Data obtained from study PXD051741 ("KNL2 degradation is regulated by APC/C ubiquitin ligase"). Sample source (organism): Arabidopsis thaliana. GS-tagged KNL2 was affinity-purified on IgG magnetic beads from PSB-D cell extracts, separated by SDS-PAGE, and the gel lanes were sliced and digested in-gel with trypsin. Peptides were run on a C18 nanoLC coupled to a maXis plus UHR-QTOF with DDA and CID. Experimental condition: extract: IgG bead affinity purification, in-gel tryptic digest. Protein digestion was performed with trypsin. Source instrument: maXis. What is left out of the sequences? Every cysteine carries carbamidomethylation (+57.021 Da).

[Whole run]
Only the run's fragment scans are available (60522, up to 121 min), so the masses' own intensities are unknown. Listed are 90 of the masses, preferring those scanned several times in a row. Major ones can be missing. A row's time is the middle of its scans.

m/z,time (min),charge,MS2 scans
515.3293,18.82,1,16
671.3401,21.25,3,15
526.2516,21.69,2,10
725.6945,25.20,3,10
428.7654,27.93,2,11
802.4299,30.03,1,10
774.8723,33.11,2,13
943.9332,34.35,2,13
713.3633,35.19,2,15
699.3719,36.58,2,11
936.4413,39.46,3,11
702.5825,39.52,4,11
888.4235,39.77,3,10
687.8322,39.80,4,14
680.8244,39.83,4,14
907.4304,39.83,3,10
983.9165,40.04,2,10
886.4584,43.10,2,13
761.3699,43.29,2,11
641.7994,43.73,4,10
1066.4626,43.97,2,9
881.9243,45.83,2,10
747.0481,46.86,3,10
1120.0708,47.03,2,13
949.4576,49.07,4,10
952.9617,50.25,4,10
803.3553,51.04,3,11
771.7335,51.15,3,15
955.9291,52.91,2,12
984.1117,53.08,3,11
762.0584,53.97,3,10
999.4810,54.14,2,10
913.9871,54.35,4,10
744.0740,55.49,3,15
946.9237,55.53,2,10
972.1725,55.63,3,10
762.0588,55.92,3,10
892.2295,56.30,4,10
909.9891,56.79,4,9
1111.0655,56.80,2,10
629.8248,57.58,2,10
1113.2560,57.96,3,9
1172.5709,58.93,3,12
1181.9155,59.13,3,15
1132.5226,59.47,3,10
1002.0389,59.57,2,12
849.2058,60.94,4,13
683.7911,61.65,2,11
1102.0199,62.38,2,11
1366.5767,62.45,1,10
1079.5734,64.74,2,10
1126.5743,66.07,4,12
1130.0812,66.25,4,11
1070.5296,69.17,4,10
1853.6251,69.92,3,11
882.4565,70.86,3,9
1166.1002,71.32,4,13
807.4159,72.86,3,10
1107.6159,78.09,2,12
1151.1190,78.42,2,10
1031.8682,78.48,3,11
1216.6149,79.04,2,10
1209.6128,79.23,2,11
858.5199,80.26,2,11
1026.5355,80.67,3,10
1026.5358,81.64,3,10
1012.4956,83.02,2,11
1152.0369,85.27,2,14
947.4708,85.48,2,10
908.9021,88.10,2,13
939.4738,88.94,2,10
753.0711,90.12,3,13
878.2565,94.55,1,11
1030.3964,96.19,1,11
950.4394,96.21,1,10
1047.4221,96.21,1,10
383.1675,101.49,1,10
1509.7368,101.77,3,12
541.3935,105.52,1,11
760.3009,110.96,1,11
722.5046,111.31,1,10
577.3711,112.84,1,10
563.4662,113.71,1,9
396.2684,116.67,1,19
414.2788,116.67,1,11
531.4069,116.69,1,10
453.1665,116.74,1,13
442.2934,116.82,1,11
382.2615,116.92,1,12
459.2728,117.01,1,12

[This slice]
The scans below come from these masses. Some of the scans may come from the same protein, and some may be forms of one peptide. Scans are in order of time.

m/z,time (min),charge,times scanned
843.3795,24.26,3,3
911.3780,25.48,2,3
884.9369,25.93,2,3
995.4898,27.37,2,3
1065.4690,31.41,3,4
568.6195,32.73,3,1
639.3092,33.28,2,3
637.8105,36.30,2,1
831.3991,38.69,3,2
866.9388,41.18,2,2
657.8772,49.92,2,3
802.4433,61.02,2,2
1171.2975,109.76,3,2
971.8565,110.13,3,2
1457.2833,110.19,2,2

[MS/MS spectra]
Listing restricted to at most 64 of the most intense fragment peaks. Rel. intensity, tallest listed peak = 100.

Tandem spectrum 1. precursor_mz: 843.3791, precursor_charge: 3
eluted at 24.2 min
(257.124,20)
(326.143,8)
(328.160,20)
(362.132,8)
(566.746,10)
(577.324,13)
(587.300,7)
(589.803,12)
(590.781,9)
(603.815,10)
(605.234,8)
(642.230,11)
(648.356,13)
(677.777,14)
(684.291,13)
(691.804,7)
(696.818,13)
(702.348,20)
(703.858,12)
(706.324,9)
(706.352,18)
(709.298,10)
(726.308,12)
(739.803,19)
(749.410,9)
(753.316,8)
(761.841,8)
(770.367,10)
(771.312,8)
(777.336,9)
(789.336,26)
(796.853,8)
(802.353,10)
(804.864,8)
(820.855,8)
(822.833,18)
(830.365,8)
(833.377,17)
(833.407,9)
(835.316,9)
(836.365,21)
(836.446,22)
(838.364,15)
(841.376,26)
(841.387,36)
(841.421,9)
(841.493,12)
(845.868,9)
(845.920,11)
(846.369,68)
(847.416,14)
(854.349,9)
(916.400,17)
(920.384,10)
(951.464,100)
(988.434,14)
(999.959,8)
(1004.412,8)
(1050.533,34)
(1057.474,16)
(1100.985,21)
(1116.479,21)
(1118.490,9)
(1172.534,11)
Interpretation: ANAASDEKEAESM[+15.9949]QVDSTATTVEK
Probability correct: 0.99
Other candidates: none in contention
Protein: 26S proteasome non-ATPase regulatory subunit 1 homolog B (RPN2B, Q9MAT0)
Peak identities:
- 577.324: y5
- 648.356: y6
- 749.410: y7
- 836.446: y8
- 951.464: y9
- 1050.533: y10
- 589.803: y11++
- 999.959: y18++
- 1057.474: y19++
- 1100.985: y20++
- 257.124: b3
- 328.160: b4
- 916.400: b9
- 1116.479: b11
- 739.803: b14++
- 789.336: b15++
- 642.230: b7-NH3
- 1118.490: b22-NH3++

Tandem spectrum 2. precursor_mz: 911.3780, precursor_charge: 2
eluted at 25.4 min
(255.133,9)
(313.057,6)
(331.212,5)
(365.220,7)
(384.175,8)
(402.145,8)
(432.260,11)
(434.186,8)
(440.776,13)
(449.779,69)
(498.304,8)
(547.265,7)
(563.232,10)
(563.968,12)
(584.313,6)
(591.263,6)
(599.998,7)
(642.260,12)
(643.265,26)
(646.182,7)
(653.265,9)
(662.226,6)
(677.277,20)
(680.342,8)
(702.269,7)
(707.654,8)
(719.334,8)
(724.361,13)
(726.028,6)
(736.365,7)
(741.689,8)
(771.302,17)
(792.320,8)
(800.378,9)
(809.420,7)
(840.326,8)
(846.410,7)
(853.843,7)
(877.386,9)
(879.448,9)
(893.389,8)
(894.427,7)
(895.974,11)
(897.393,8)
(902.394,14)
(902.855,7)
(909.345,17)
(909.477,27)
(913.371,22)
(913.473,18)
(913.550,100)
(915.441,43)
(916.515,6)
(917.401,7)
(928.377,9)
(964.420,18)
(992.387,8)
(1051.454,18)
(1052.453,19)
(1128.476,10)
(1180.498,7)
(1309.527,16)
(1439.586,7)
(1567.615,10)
Interpretation: [+26.0157]-VEEEEESSTVNEGDDK
Probability correct: 0.85
Other candidates: none in contention
Protein: Heat shock protein 90-5, chloroplastic (HSP90-5, Q9SIF2)
Peak identities:
- 434.186: y4
- 563.232: y5
- 677.277: y6
- 877.386: y8
- 964.420: y9
- 1051.454: y10
- 1180.498: y11
- 1309.527: y12
- 1567.615: y14
- 255.133: b2
- 384.175: b3
- 642.260: b5
- 771.302: b6
- 840.326: b7-H2O
- 902.855: precursor-NH3++
- 1052.453: y10 iso1

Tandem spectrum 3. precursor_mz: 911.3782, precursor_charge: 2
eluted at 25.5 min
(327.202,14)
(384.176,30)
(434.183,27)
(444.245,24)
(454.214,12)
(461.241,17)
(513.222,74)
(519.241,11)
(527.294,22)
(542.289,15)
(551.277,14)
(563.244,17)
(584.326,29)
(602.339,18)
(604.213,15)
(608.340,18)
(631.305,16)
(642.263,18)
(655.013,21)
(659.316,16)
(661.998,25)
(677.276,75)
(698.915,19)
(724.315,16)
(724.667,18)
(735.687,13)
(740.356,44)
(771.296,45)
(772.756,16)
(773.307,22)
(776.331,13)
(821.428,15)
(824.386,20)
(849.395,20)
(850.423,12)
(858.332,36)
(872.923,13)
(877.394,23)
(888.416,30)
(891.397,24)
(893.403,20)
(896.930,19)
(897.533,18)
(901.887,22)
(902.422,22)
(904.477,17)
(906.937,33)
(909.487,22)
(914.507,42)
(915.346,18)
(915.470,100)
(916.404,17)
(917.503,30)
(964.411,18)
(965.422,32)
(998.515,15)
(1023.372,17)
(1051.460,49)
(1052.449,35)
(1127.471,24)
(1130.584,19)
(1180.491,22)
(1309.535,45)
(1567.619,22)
The same precursor as scan 2 and at about the same time. The peaks in common include scan 2's y4, y6, y8, y9, y10, y11, y12 and y14.
Interpretation: [+26.0157]-VEEEEESSTVNEGDDK
Probability correct: 0.90
Other candidates: none in contention
Protein: Heat shock protein 90-5, chloroplastic (HSP90-5, Q9SIF2)
Peak identities:
- 434.183: y4
- 677.276: y6
- 776.331: y7
- 877.394: y8
- 964.411: y9
- 1051.460: y10
- 1180.491: y11
- 1309.535: y12
- 1567.619: y14
- 384.176: b3
- 513.222: b4
- 642.263: b5
- 771.296: b6
- 858.332: b7
- 1127.471: b10-H2O

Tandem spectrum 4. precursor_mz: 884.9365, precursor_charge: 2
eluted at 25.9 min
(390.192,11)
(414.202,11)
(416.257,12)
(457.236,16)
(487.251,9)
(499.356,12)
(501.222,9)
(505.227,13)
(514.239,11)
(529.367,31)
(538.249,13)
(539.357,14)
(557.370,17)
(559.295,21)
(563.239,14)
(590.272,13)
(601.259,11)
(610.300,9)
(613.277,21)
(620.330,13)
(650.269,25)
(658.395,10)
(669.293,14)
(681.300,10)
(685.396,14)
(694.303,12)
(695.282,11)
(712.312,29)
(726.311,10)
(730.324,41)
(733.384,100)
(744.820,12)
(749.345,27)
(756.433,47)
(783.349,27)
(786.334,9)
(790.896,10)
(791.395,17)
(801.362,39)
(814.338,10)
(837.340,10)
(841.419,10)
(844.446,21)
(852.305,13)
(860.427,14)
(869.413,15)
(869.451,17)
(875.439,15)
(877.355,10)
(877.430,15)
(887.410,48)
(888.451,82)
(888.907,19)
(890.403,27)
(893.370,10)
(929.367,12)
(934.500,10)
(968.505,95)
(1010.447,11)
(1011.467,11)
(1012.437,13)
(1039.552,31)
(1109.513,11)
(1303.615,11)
Interpretation: STDPESIAPDAPRPTSK
Probability correct: 0.99
Other candidates: none in contention
Protein: Magnesium-chelatase subunit ChlD, chloroplastic (CHLD, Q9SJE1)
Peak identities:
- 685.396: y6
- 756.433: y7
- 968.505: y9
- 1039.552: y10
- 620.330: y12++
- 733.384: y14++
- 790.896: y15++
- 841.419: y16++
- 730.324: b7
- 801.362: b8
- 712.312: b7-H2O
- 783.349: b8-H2O
- 791.395: y15++ iso1

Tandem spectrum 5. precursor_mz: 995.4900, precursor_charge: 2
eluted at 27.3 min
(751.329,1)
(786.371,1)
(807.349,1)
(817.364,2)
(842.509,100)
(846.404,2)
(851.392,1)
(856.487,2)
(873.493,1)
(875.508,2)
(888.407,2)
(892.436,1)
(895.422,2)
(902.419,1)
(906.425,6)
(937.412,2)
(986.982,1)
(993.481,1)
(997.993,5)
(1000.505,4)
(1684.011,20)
Interpretation: LVAATENN[+0.9840]VNANSTNVETK
Probability correct: 0.10
Other candidates: LVAATEN[+0.9840]NVNANSTNVETK [0.10]; LVAATENNVN[+0.9840]ANSTNVETK [0.10]
The fragments leave the site open.
Protein: a variant or close relative of Glycine-rich domain-containing protein 1 (GRDP1, Q9ZQ47), if the peptide is right
Peak identities (top candidate):
- 892.436: y8
- 986.982: precursor-NH3++

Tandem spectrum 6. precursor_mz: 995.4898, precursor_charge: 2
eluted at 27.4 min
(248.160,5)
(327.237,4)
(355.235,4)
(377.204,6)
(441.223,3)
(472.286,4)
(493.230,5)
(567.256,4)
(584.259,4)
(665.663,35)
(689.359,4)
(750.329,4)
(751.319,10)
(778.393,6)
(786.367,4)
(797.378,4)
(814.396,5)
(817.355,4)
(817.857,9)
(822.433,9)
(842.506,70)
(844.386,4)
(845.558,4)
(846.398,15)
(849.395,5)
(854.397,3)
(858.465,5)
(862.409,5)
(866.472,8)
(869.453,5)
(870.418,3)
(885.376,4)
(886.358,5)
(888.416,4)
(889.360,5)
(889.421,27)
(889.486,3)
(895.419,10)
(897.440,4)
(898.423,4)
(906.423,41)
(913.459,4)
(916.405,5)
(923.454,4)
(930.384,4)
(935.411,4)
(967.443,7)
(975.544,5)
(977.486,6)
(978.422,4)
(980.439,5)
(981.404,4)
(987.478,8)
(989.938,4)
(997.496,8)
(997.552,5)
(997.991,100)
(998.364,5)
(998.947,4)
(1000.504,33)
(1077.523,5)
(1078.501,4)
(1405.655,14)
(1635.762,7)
Interpretation: LVAATENN[+0.9840]VNANSTNVETK
Probability correct: 0.55
Other candidates: LVAATEN[+0.9840]NVNANSTNVETK [0.25]
The fragments leave the site open.
Protein: a variant or close relative of Glycine-rich domain-containing protein 1 (GRDP1, Q9ZQ47)
Peak identities (top candidate):
- 248.160: y2
- 377.204: y3
- 778.393: y7
- 1077.523: y10
- 1405.655: y13
- 1635.762: y15
- 889.421: y17++
- 355.235: b4
- 814.396: b8
- 913.459: b9
- 797.378: b8-NH3
- 327.237: a4

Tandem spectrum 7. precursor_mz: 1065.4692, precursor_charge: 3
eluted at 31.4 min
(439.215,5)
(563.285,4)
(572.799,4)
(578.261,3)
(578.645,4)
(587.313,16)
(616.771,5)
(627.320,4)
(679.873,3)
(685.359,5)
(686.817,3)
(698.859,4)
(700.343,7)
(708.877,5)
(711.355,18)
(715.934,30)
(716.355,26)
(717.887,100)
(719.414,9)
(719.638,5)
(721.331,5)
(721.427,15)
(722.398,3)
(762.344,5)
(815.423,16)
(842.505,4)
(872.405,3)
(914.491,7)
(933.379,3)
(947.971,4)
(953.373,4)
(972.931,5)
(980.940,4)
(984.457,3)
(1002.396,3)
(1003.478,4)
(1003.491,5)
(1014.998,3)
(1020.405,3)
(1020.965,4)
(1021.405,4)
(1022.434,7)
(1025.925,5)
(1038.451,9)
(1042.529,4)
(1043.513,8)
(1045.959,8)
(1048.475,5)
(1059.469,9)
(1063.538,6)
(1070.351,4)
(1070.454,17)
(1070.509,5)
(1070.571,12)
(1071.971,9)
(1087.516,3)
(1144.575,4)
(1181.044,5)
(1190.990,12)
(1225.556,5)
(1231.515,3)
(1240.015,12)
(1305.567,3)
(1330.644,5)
Interpretation: VEEEEESSTVNEGDDKSGETEVVEPSEVR
Probability correct: 0.90
Other candidates: none in contention
Protein: Heat shock protein 90-5, chloroplastic (HSP90-5, Q9SIF2)
Peak identities:
- 587.313: y5
- 716.355: y6
- 815.423: y7
- 914.491: y8
- 1144.575: y10
- 572.799: y10++
- 1330.644: y12
- 1225.556: y23++
- 1020.405: b9
- 1240.015: b23++
- 700.343: y13-H2O++
- 972.931: y18-NH3++
- 1002.396: b9-H2O
- 1231.515: b23-NH3++
- 1059.469: precursor-H2O+++
- 1021.405: b9 iso1

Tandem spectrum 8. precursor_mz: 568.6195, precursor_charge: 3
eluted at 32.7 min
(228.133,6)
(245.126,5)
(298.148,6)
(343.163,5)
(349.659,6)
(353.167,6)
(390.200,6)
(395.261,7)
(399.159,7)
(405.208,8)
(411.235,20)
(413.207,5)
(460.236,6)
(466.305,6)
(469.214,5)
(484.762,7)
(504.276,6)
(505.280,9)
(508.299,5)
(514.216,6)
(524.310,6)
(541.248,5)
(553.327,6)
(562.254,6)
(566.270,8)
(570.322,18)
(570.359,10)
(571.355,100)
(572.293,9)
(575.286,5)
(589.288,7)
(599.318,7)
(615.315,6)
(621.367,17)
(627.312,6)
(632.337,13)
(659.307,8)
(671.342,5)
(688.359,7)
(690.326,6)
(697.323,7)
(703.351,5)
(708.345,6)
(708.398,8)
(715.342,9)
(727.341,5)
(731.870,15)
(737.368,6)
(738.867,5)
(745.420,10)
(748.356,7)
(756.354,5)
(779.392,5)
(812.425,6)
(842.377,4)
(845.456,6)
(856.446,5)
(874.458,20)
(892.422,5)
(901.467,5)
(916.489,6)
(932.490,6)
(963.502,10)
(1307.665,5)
Interpretation: no peptide assigned

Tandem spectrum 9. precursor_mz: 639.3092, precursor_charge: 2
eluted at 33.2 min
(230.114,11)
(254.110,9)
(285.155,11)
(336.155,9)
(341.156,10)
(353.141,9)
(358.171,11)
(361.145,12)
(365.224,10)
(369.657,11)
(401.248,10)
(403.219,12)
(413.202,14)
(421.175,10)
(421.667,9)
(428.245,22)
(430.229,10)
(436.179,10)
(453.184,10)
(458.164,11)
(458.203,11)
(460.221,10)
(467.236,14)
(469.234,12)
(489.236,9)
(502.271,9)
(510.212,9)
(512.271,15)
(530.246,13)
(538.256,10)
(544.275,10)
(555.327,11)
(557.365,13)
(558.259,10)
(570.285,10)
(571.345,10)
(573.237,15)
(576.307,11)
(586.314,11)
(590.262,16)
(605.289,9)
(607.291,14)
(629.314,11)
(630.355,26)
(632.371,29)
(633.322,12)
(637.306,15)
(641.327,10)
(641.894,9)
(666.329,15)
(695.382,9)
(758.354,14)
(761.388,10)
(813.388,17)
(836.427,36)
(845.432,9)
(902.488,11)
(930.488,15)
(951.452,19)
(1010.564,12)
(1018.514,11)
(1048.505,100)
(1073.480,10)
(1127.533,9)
Interpretation: TQPDSLFNAER
Probability correct: 0.90
Other candidates: none in contention
Protein: Glycine-rich domain-containing protein 1 (GRDP1, Q9ZQ47) (or a close relative)
Peak identities:
- 836.427: y7
- 951.452: y8
- 1048.505: y9
- 230.114: b2
- 358.171: y3-NH3
- 413.202: int PDSL

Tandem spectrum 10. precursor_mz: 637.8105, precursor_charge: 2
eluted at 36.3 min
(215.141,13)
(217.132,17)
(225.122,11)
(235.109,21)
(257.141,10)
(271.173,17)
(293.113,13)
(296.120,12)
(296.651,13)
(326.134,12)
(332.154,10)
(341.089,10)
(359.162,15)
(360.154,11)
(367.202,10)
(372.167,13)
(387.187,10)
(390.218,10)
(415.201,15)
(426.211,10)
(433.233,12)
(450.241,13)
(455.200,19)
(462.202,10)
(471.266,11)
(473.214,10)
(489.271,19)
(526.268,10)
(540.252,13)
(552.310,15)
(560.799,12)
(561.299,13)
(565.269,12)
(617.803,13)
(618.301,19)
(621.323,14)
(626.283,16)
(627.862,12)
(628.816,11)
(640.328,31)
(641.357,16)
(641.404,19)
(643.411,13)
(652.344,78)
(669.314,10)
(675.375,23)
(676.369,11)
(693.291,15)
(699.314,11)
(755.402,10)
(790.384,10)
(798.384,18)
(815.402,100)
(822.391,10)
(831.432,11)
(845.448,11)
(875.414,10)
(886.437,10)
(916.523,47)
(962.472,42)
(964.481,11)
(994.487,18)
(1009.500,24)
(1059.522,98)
Interpretation: QSPFYYQVSR
Probability correct: 0.99
Other candidates: none in contention
Protein: Glycine-rich domain-containing protein 1 (GRDP1, Q9ZQ47)
Peak identities:
- 489.271: y4
- 652.344: y5
- 815.402: y6
- 962.472: y7
- 1059.522: y8
- 471.266: y4-H2O
- 798.384: y6-NH3
- 565.269: y9-NH3++
- 296.120: b3-NH3
- 699.314: int PFYYQ

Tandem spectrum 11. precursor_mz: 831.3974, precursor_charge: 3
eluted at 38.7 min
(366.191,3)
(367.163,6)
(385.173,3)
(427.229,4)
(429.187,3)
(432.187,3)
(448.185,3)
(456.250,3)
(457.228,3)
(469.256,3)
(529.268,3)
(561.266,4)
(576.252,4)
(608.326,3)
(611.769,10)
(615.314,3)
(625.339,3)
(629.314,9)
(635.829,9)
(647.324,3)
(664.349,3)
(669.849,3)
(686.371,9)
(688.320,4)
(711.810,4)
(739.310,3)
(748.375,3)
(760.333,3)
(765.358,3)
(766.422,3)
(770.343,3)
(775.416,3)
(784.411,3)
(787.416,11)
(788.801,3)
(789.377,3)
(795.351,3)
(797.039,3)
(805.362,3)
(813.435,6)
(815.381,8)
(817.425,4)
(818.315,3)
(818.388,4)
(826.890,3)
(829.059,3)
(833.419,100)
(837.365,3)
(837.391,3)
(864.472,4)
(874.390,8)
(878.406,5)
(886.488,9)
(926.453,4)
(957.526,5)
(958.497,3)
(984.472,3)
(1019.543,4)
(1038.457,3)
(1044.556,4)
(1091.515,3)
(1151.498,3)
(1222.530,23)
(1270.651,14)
Interpretation: RGEDLSSEYNAPESAVTPVEVDK
Probability correct: 0.90
Other candidates: none in contention
Protein: hypothetical protein (AT9943_LOCUS19289, A0A7G2FEZ6)
Peak identities:
- 686.371: y6
- 787.416: y7
- 886.488: y8
- 957.526: y9
- 1044.556: y10
- 1270.651: y12
- 635.829: y12++
- 874.390: b8
- 1151.498: b10
- 576.252: b10++
- 1222.530: b11
- 611.769: b11++
- 429.187: b8-NH3++
- 385.173: int APES

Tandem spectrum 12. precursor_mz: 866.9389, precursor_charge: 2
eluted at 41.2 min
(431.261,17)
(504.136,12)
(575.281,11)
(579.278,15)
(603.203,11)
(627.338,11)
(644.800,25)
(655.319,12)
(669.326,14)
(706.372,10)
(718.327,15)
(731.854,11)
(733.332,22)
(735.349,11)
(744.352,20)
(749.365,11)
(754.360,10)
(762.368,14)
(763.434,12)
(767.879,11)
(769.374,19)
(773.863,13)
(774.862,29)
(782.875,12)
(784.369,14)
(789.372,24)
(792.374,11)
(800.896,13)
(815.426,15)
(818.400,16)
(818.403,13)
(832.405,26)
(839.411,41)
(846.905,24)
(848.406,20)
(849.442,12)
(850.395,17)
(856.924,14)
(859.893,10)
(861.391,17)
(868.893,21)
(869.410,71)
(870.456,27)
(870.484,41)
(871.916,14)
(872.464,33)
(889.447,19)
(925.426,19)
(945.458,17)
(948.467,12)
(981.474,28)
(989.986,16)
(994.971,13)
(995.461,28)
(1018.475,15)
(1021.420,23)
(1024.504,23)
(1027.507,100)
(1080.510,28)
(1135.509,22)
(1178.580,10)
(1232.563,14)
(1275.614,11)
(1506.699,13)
Interpretation: IISSGFTPDSPAELGNK
Probability correct: 0.80
Other candidates: none in contention
Protein: Heat shock protein 90-5, chloroplastic (HSP90-5, Q9SIF2), if the peptide is right
Peak identities:
- 431.261: y4
- 815.426: y8
- 1027.507: y10
- 1275.614: y12
- 1506.699: y15
- 706.372: b7

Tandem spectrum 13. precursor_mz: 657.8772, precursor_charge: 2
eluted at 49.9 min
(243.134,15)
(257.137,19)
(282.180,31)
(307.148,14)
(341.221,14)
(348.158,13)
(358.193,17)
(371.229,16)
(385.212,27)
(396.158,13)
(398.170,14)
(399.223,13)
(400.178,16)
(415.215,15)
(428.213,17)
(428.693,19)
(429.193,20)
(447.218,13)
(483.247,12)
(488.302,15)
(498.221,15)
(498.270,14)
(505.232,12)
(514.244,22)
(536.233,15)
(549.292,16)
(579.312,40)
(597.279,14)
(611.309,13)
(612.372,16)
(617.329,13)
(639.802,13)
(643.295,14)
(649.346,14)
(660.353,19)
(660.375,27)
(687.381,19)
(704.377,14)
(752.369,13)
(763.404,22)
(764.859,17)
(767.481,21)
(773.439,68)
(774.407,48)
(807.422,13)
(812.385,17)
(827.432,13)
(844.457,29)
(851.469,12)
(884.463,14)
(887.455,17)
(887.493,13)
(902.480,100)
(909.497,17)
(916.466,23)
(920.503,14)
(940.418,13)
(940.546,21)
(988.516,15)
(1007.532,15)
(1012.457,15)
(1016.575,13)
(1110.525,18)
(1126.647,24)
Interpretation: VSLLEGEVVELK
Probability correct: 0.90
Other candidates: none in contention
Protein: F21J9.22 (Q9FYK8)
Peak identities:
- 488.302: y4
- 773.439: y7
- 902.480: y8
- 371.229: y3-H2O
- 884.463: y8-H2O
- 282.180: b3-H2O

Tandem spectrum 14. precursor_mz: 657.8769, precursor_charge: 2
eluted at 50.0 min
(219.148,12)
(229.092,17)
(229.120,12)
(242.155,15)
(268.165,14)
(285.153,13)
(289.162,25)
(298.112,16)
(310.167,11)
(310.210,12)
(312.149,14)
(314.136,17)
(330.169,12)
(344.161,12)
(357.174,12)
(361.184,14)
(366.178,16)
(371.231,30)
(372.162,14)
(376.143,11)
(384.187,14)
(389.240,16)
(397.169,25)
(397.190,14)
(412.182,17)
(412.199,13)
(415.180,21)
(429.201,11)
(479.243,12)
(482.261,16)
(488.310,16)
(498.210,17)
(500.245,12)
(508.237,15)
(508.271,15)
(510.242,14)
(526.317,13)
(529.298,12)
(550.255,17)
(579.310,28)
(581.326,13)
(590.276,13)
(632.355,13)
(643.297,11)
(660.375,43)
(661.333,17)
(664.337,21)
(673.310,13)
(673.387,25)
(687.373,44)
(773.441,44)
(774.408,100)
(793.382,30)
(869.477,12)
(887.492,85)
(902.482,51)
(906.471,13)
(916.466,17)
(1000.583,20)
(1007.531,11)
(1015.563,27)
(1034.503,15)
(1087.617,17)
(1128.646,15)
The same precursor as scan 13 and at about the same time. Shared peaks include scan 13's y4, y7 and y8.
Interpretation: VSLLEGEVVELK
Probability correct: 0.99
Other candidates: none in contention
Protein: F21J9.22 (Q9FYK8)
Peak identities:
- 389.240: y3
- 488.310: y4
- 773.441: y7
- 902.482: y8
- 1015.563: y9
- 1128.646: y10
- 371.231: y3-H2O
- 581.326: b6-H2O
Likely also present: NNSLLSGIIDGGR/2 at m/z 658.35, with b2 229.092, y3 289.162, y8 774.408, y9 887.492, y10 1000.583, y11 1087.617

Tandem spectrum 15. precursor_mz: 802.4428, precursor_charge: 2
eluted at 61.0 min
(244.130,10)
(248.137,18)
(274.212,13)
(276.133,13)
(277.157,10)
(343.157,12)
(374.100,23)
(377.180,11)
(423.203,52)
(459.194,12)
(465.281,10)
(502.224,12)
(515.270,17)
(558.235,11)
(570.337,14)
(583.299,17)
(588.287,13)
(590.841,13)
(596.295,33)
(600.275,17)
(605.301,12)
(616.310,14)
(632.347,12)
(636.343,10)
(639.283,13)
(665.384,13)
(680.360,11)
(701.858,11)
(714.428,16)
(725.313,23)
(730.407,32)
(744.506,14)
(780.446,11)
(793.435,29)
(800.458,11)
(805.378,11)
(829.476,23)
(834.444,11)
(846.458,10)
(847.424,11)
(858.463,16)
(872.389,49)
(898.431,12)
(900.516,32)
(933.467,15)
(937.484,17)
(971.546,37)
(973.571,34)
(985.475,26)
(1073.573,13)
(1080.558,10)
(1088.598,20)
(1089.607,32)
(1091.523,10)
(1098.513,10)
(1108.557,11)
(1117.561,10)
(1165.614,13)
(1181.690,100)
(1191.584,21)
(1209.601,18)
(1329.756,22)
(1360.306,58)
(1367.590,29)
Interpretation: QFFPLAAVVGQEGIK
Probability correct: 0.85
Other candidates: none in contention
Protein: Magnesium-chelatase subunit ChlD, chloroplastic (CHLD, Q9SJE1)
Peak identities:
- 730.407: y7
- 829.476: y8
- 900.516: y9
- 971.546: y10
- 1181.690: y12
- 276.133: b2
- 423.203: b3
- 616.310: b5-NH3
- 248.137: a2
- 793.435: precursor-H2O++

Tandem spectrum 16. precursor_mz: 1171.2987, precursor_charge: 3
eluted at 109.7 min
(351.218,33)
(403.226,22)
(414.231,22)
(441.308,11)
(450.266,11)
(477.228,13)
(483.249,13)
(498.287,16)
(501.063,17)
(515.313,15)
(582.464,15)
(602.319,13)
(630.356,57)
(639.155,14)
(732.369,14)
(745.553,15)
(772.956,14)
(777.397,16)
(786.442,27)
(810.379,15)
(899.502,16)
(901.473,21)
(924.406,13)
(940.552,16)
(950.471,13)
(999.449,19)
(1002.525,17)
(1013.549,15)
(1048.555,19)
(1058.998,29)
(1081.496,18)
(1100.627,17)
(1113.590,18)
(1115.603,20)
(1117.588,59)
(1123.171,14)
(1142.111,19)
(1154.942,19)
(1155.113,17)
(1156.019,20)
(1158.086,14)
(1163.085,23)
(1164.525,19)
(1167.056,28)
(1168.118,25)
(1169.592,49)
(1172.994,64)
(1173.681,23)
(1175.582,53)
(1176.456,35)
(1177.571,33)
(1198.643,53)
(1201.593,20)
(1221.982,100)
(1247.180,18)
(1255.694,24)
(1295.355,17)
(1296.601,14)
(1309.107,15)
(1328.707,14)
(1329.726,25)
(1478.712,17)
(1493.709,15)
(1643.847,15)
Interpretation: GVLYVDEINLLDEGISNLLLNVLTDGVNIVER
Probability correct: 0.90
Other candidates: none in contention
Protein: Magnesium-chelatase subunit ChlD, chloroplastic (CHLD, Q9SJE1)
Peak identities:
- 403.226: y3
- 630.356: y5
- 786.442: y7
- 901.473: y8
- 1002.525: y9
- 1115.603: y10
- 1328.707: y12
- 1142.111: y21++
- 1198.643: y22++
- 1643.847: b15

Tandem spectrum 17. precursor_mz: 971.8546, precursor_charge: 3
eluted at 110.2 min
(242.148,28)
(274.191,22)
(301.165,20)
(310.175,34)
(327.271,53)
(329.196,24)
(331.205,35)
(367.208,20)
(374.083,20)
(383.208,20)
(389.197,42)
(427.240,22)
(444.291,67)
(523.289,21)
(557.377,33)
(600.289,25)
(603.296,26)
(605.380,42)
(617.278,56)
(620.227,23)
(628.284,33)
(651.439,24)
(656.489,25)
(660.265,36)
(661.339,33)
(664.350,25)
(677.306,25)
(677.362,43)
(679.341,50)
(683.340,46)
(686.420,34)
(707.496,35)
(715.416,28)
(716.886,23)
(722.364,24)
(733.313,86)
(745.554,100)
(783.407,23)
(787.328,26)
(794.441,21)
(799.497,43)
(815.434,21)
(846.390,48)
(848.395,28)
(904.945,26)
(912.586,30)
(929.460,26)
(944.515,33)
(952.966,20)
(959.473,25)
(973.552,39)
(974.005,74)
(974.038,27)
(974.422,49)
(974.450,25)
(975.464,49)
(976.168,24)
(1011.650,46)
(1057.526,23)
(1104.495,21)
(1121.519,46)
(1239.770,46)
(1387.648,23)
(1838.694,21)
Interpretation: DDFQNLIQFPEVEVVEVLLEIIGVR
Probability correct: 0.99
Other candidates: none in contention
Protein: Glycine-rich domain-containing protein 1 (GRDP1, Q9ZQ47)
Peak identities:
- 274.191: y2
- 331.205: y3
- 444.291: y4
- 557.377: y5
- 686.420: y6
- 799.497: y7
- 912.586: y8
- 1011.650: y9
- 1239.770: y11
- 620.227: b5
- 733.313: b6
- 846.390: b7
- 974.450: b8
- 1121.519: b9
- 1104.495: b9-NH3

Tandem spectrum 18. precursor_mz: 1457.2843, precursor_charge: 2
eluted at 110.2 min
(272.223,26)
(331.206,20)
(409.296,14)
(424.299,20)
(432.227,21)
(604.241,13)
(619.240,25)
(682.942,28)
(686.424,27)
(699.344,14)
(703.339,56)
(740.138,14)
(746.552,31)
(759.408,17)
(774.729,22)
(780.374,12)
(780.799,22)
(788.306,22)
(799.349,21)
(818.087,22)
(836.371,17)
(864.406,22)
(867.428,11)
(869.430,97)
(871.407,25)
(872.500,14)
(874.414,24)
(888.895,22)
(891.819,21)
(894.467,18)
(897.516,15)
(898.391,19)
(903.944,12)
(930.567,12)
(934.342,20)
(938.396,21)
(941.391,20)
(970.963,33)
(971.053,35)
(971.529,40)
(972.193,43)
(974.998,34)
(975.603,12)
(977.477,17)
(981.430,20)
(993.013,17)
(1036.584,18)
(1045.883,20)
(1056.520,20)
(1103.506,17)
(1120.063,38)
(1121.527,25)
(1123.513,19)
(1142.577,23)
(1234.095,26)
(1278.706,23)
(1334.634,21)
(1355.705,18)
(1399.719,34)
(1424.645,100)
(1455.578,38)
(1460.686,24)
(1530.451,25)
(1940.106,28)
Same neutral mass as scan 17, in a different charge state and at about the same time. Recurring here: that scan's b9, y3 and y6.
Interpretation: DDFQNLIQFPEVEVVEVLLEIIGVR
Probability correct: 0.60
Other candidates: PTSGGSKAVYVPSQFNPIPSAVVDRALR [0.10]
Different peptides fit this precursor.
Protein: Glycine-rich domain-containing protein 1 (GRDP1, Q9ZQ47), if the peptide is right
Peak identities (top candidate):
- 331.206: y3
- 686.424: y6
- 1940.106: y17
- 1121.527: b9
- 1103.506: b9-H2O

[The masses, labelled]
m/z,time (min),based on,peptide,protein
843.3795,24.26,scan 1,ANAASDEKEAESM[+15.9949]QVDSTATTVEK,RPN2B
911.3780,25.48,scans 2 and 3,[+26.0157]-VEEEEESSTVNEGDDK,HSP90-5
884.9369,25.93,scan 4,STDPESIAPDAPRPTSK,CHLD
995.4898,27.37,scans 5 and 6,LVAATENN[+0.9840]VNANSTNVETK (site uncertain),a variant or close relative of GRDP1
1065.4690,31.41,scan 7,VEEEEESSTVNEGDDKSGETEVVEPSEVR,HSP90-5
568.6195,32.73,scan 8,unassigned,-
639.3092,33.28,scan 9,TQPDSLFNAER,GRDP1 (or a close relative)
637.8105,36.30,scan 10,QSPFYYQVSR,GRDP1
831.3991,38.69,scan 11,RGEDLSSEYNAPESAVTPVEVDK,hypothetical protein (A0A7G2FEZ6)
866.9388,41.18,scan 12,IISSGFTPDSPAELGNK (uncertain),"HSP90-5, if the peptide is right"
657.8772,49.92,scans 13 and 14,VSLLEGEVVELK,F21J9.22 (Q9FYK8)
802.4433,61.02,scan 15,QFFPLAAVVGQEGIK,CHLD
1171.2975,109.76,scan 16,GVLYVDEINLLDEGISNLLLNVLTDGVNIVER,CHLD
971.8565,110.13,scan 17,DDFQNLIQFPEVEVVEVLLEIIGVR,GRDP1
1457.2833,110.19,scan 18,DDFQNLIQFPEVEVVEVLLEIIGVR (uncertain),"GRDP1, if the peptide is right"

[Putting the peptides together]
- Scans 2, 3 and 7: 2 peptides of Heat shock protein 90-5, chloroplastic (HSP90-5, Q9SIF2). These scans cover residues 744-772 of its 780 residues. Scan 12 may belong here too.
- Scans 4, 15 and 16: 3 peptides of Magnesium-chelatase subunit ChlD, chloroplastic (CHLD, Q9SJE1). These scans cover residues 81-95, 217-248 and 673-689 of its 760 residues.
- Scans 6, 9, 10 and 17: 4 peptides of Glycine-rich domain-containing protein 1 (GRDP1, Q9ZQ47) or of its close relatives. Scans 5 and 18 may belong here too.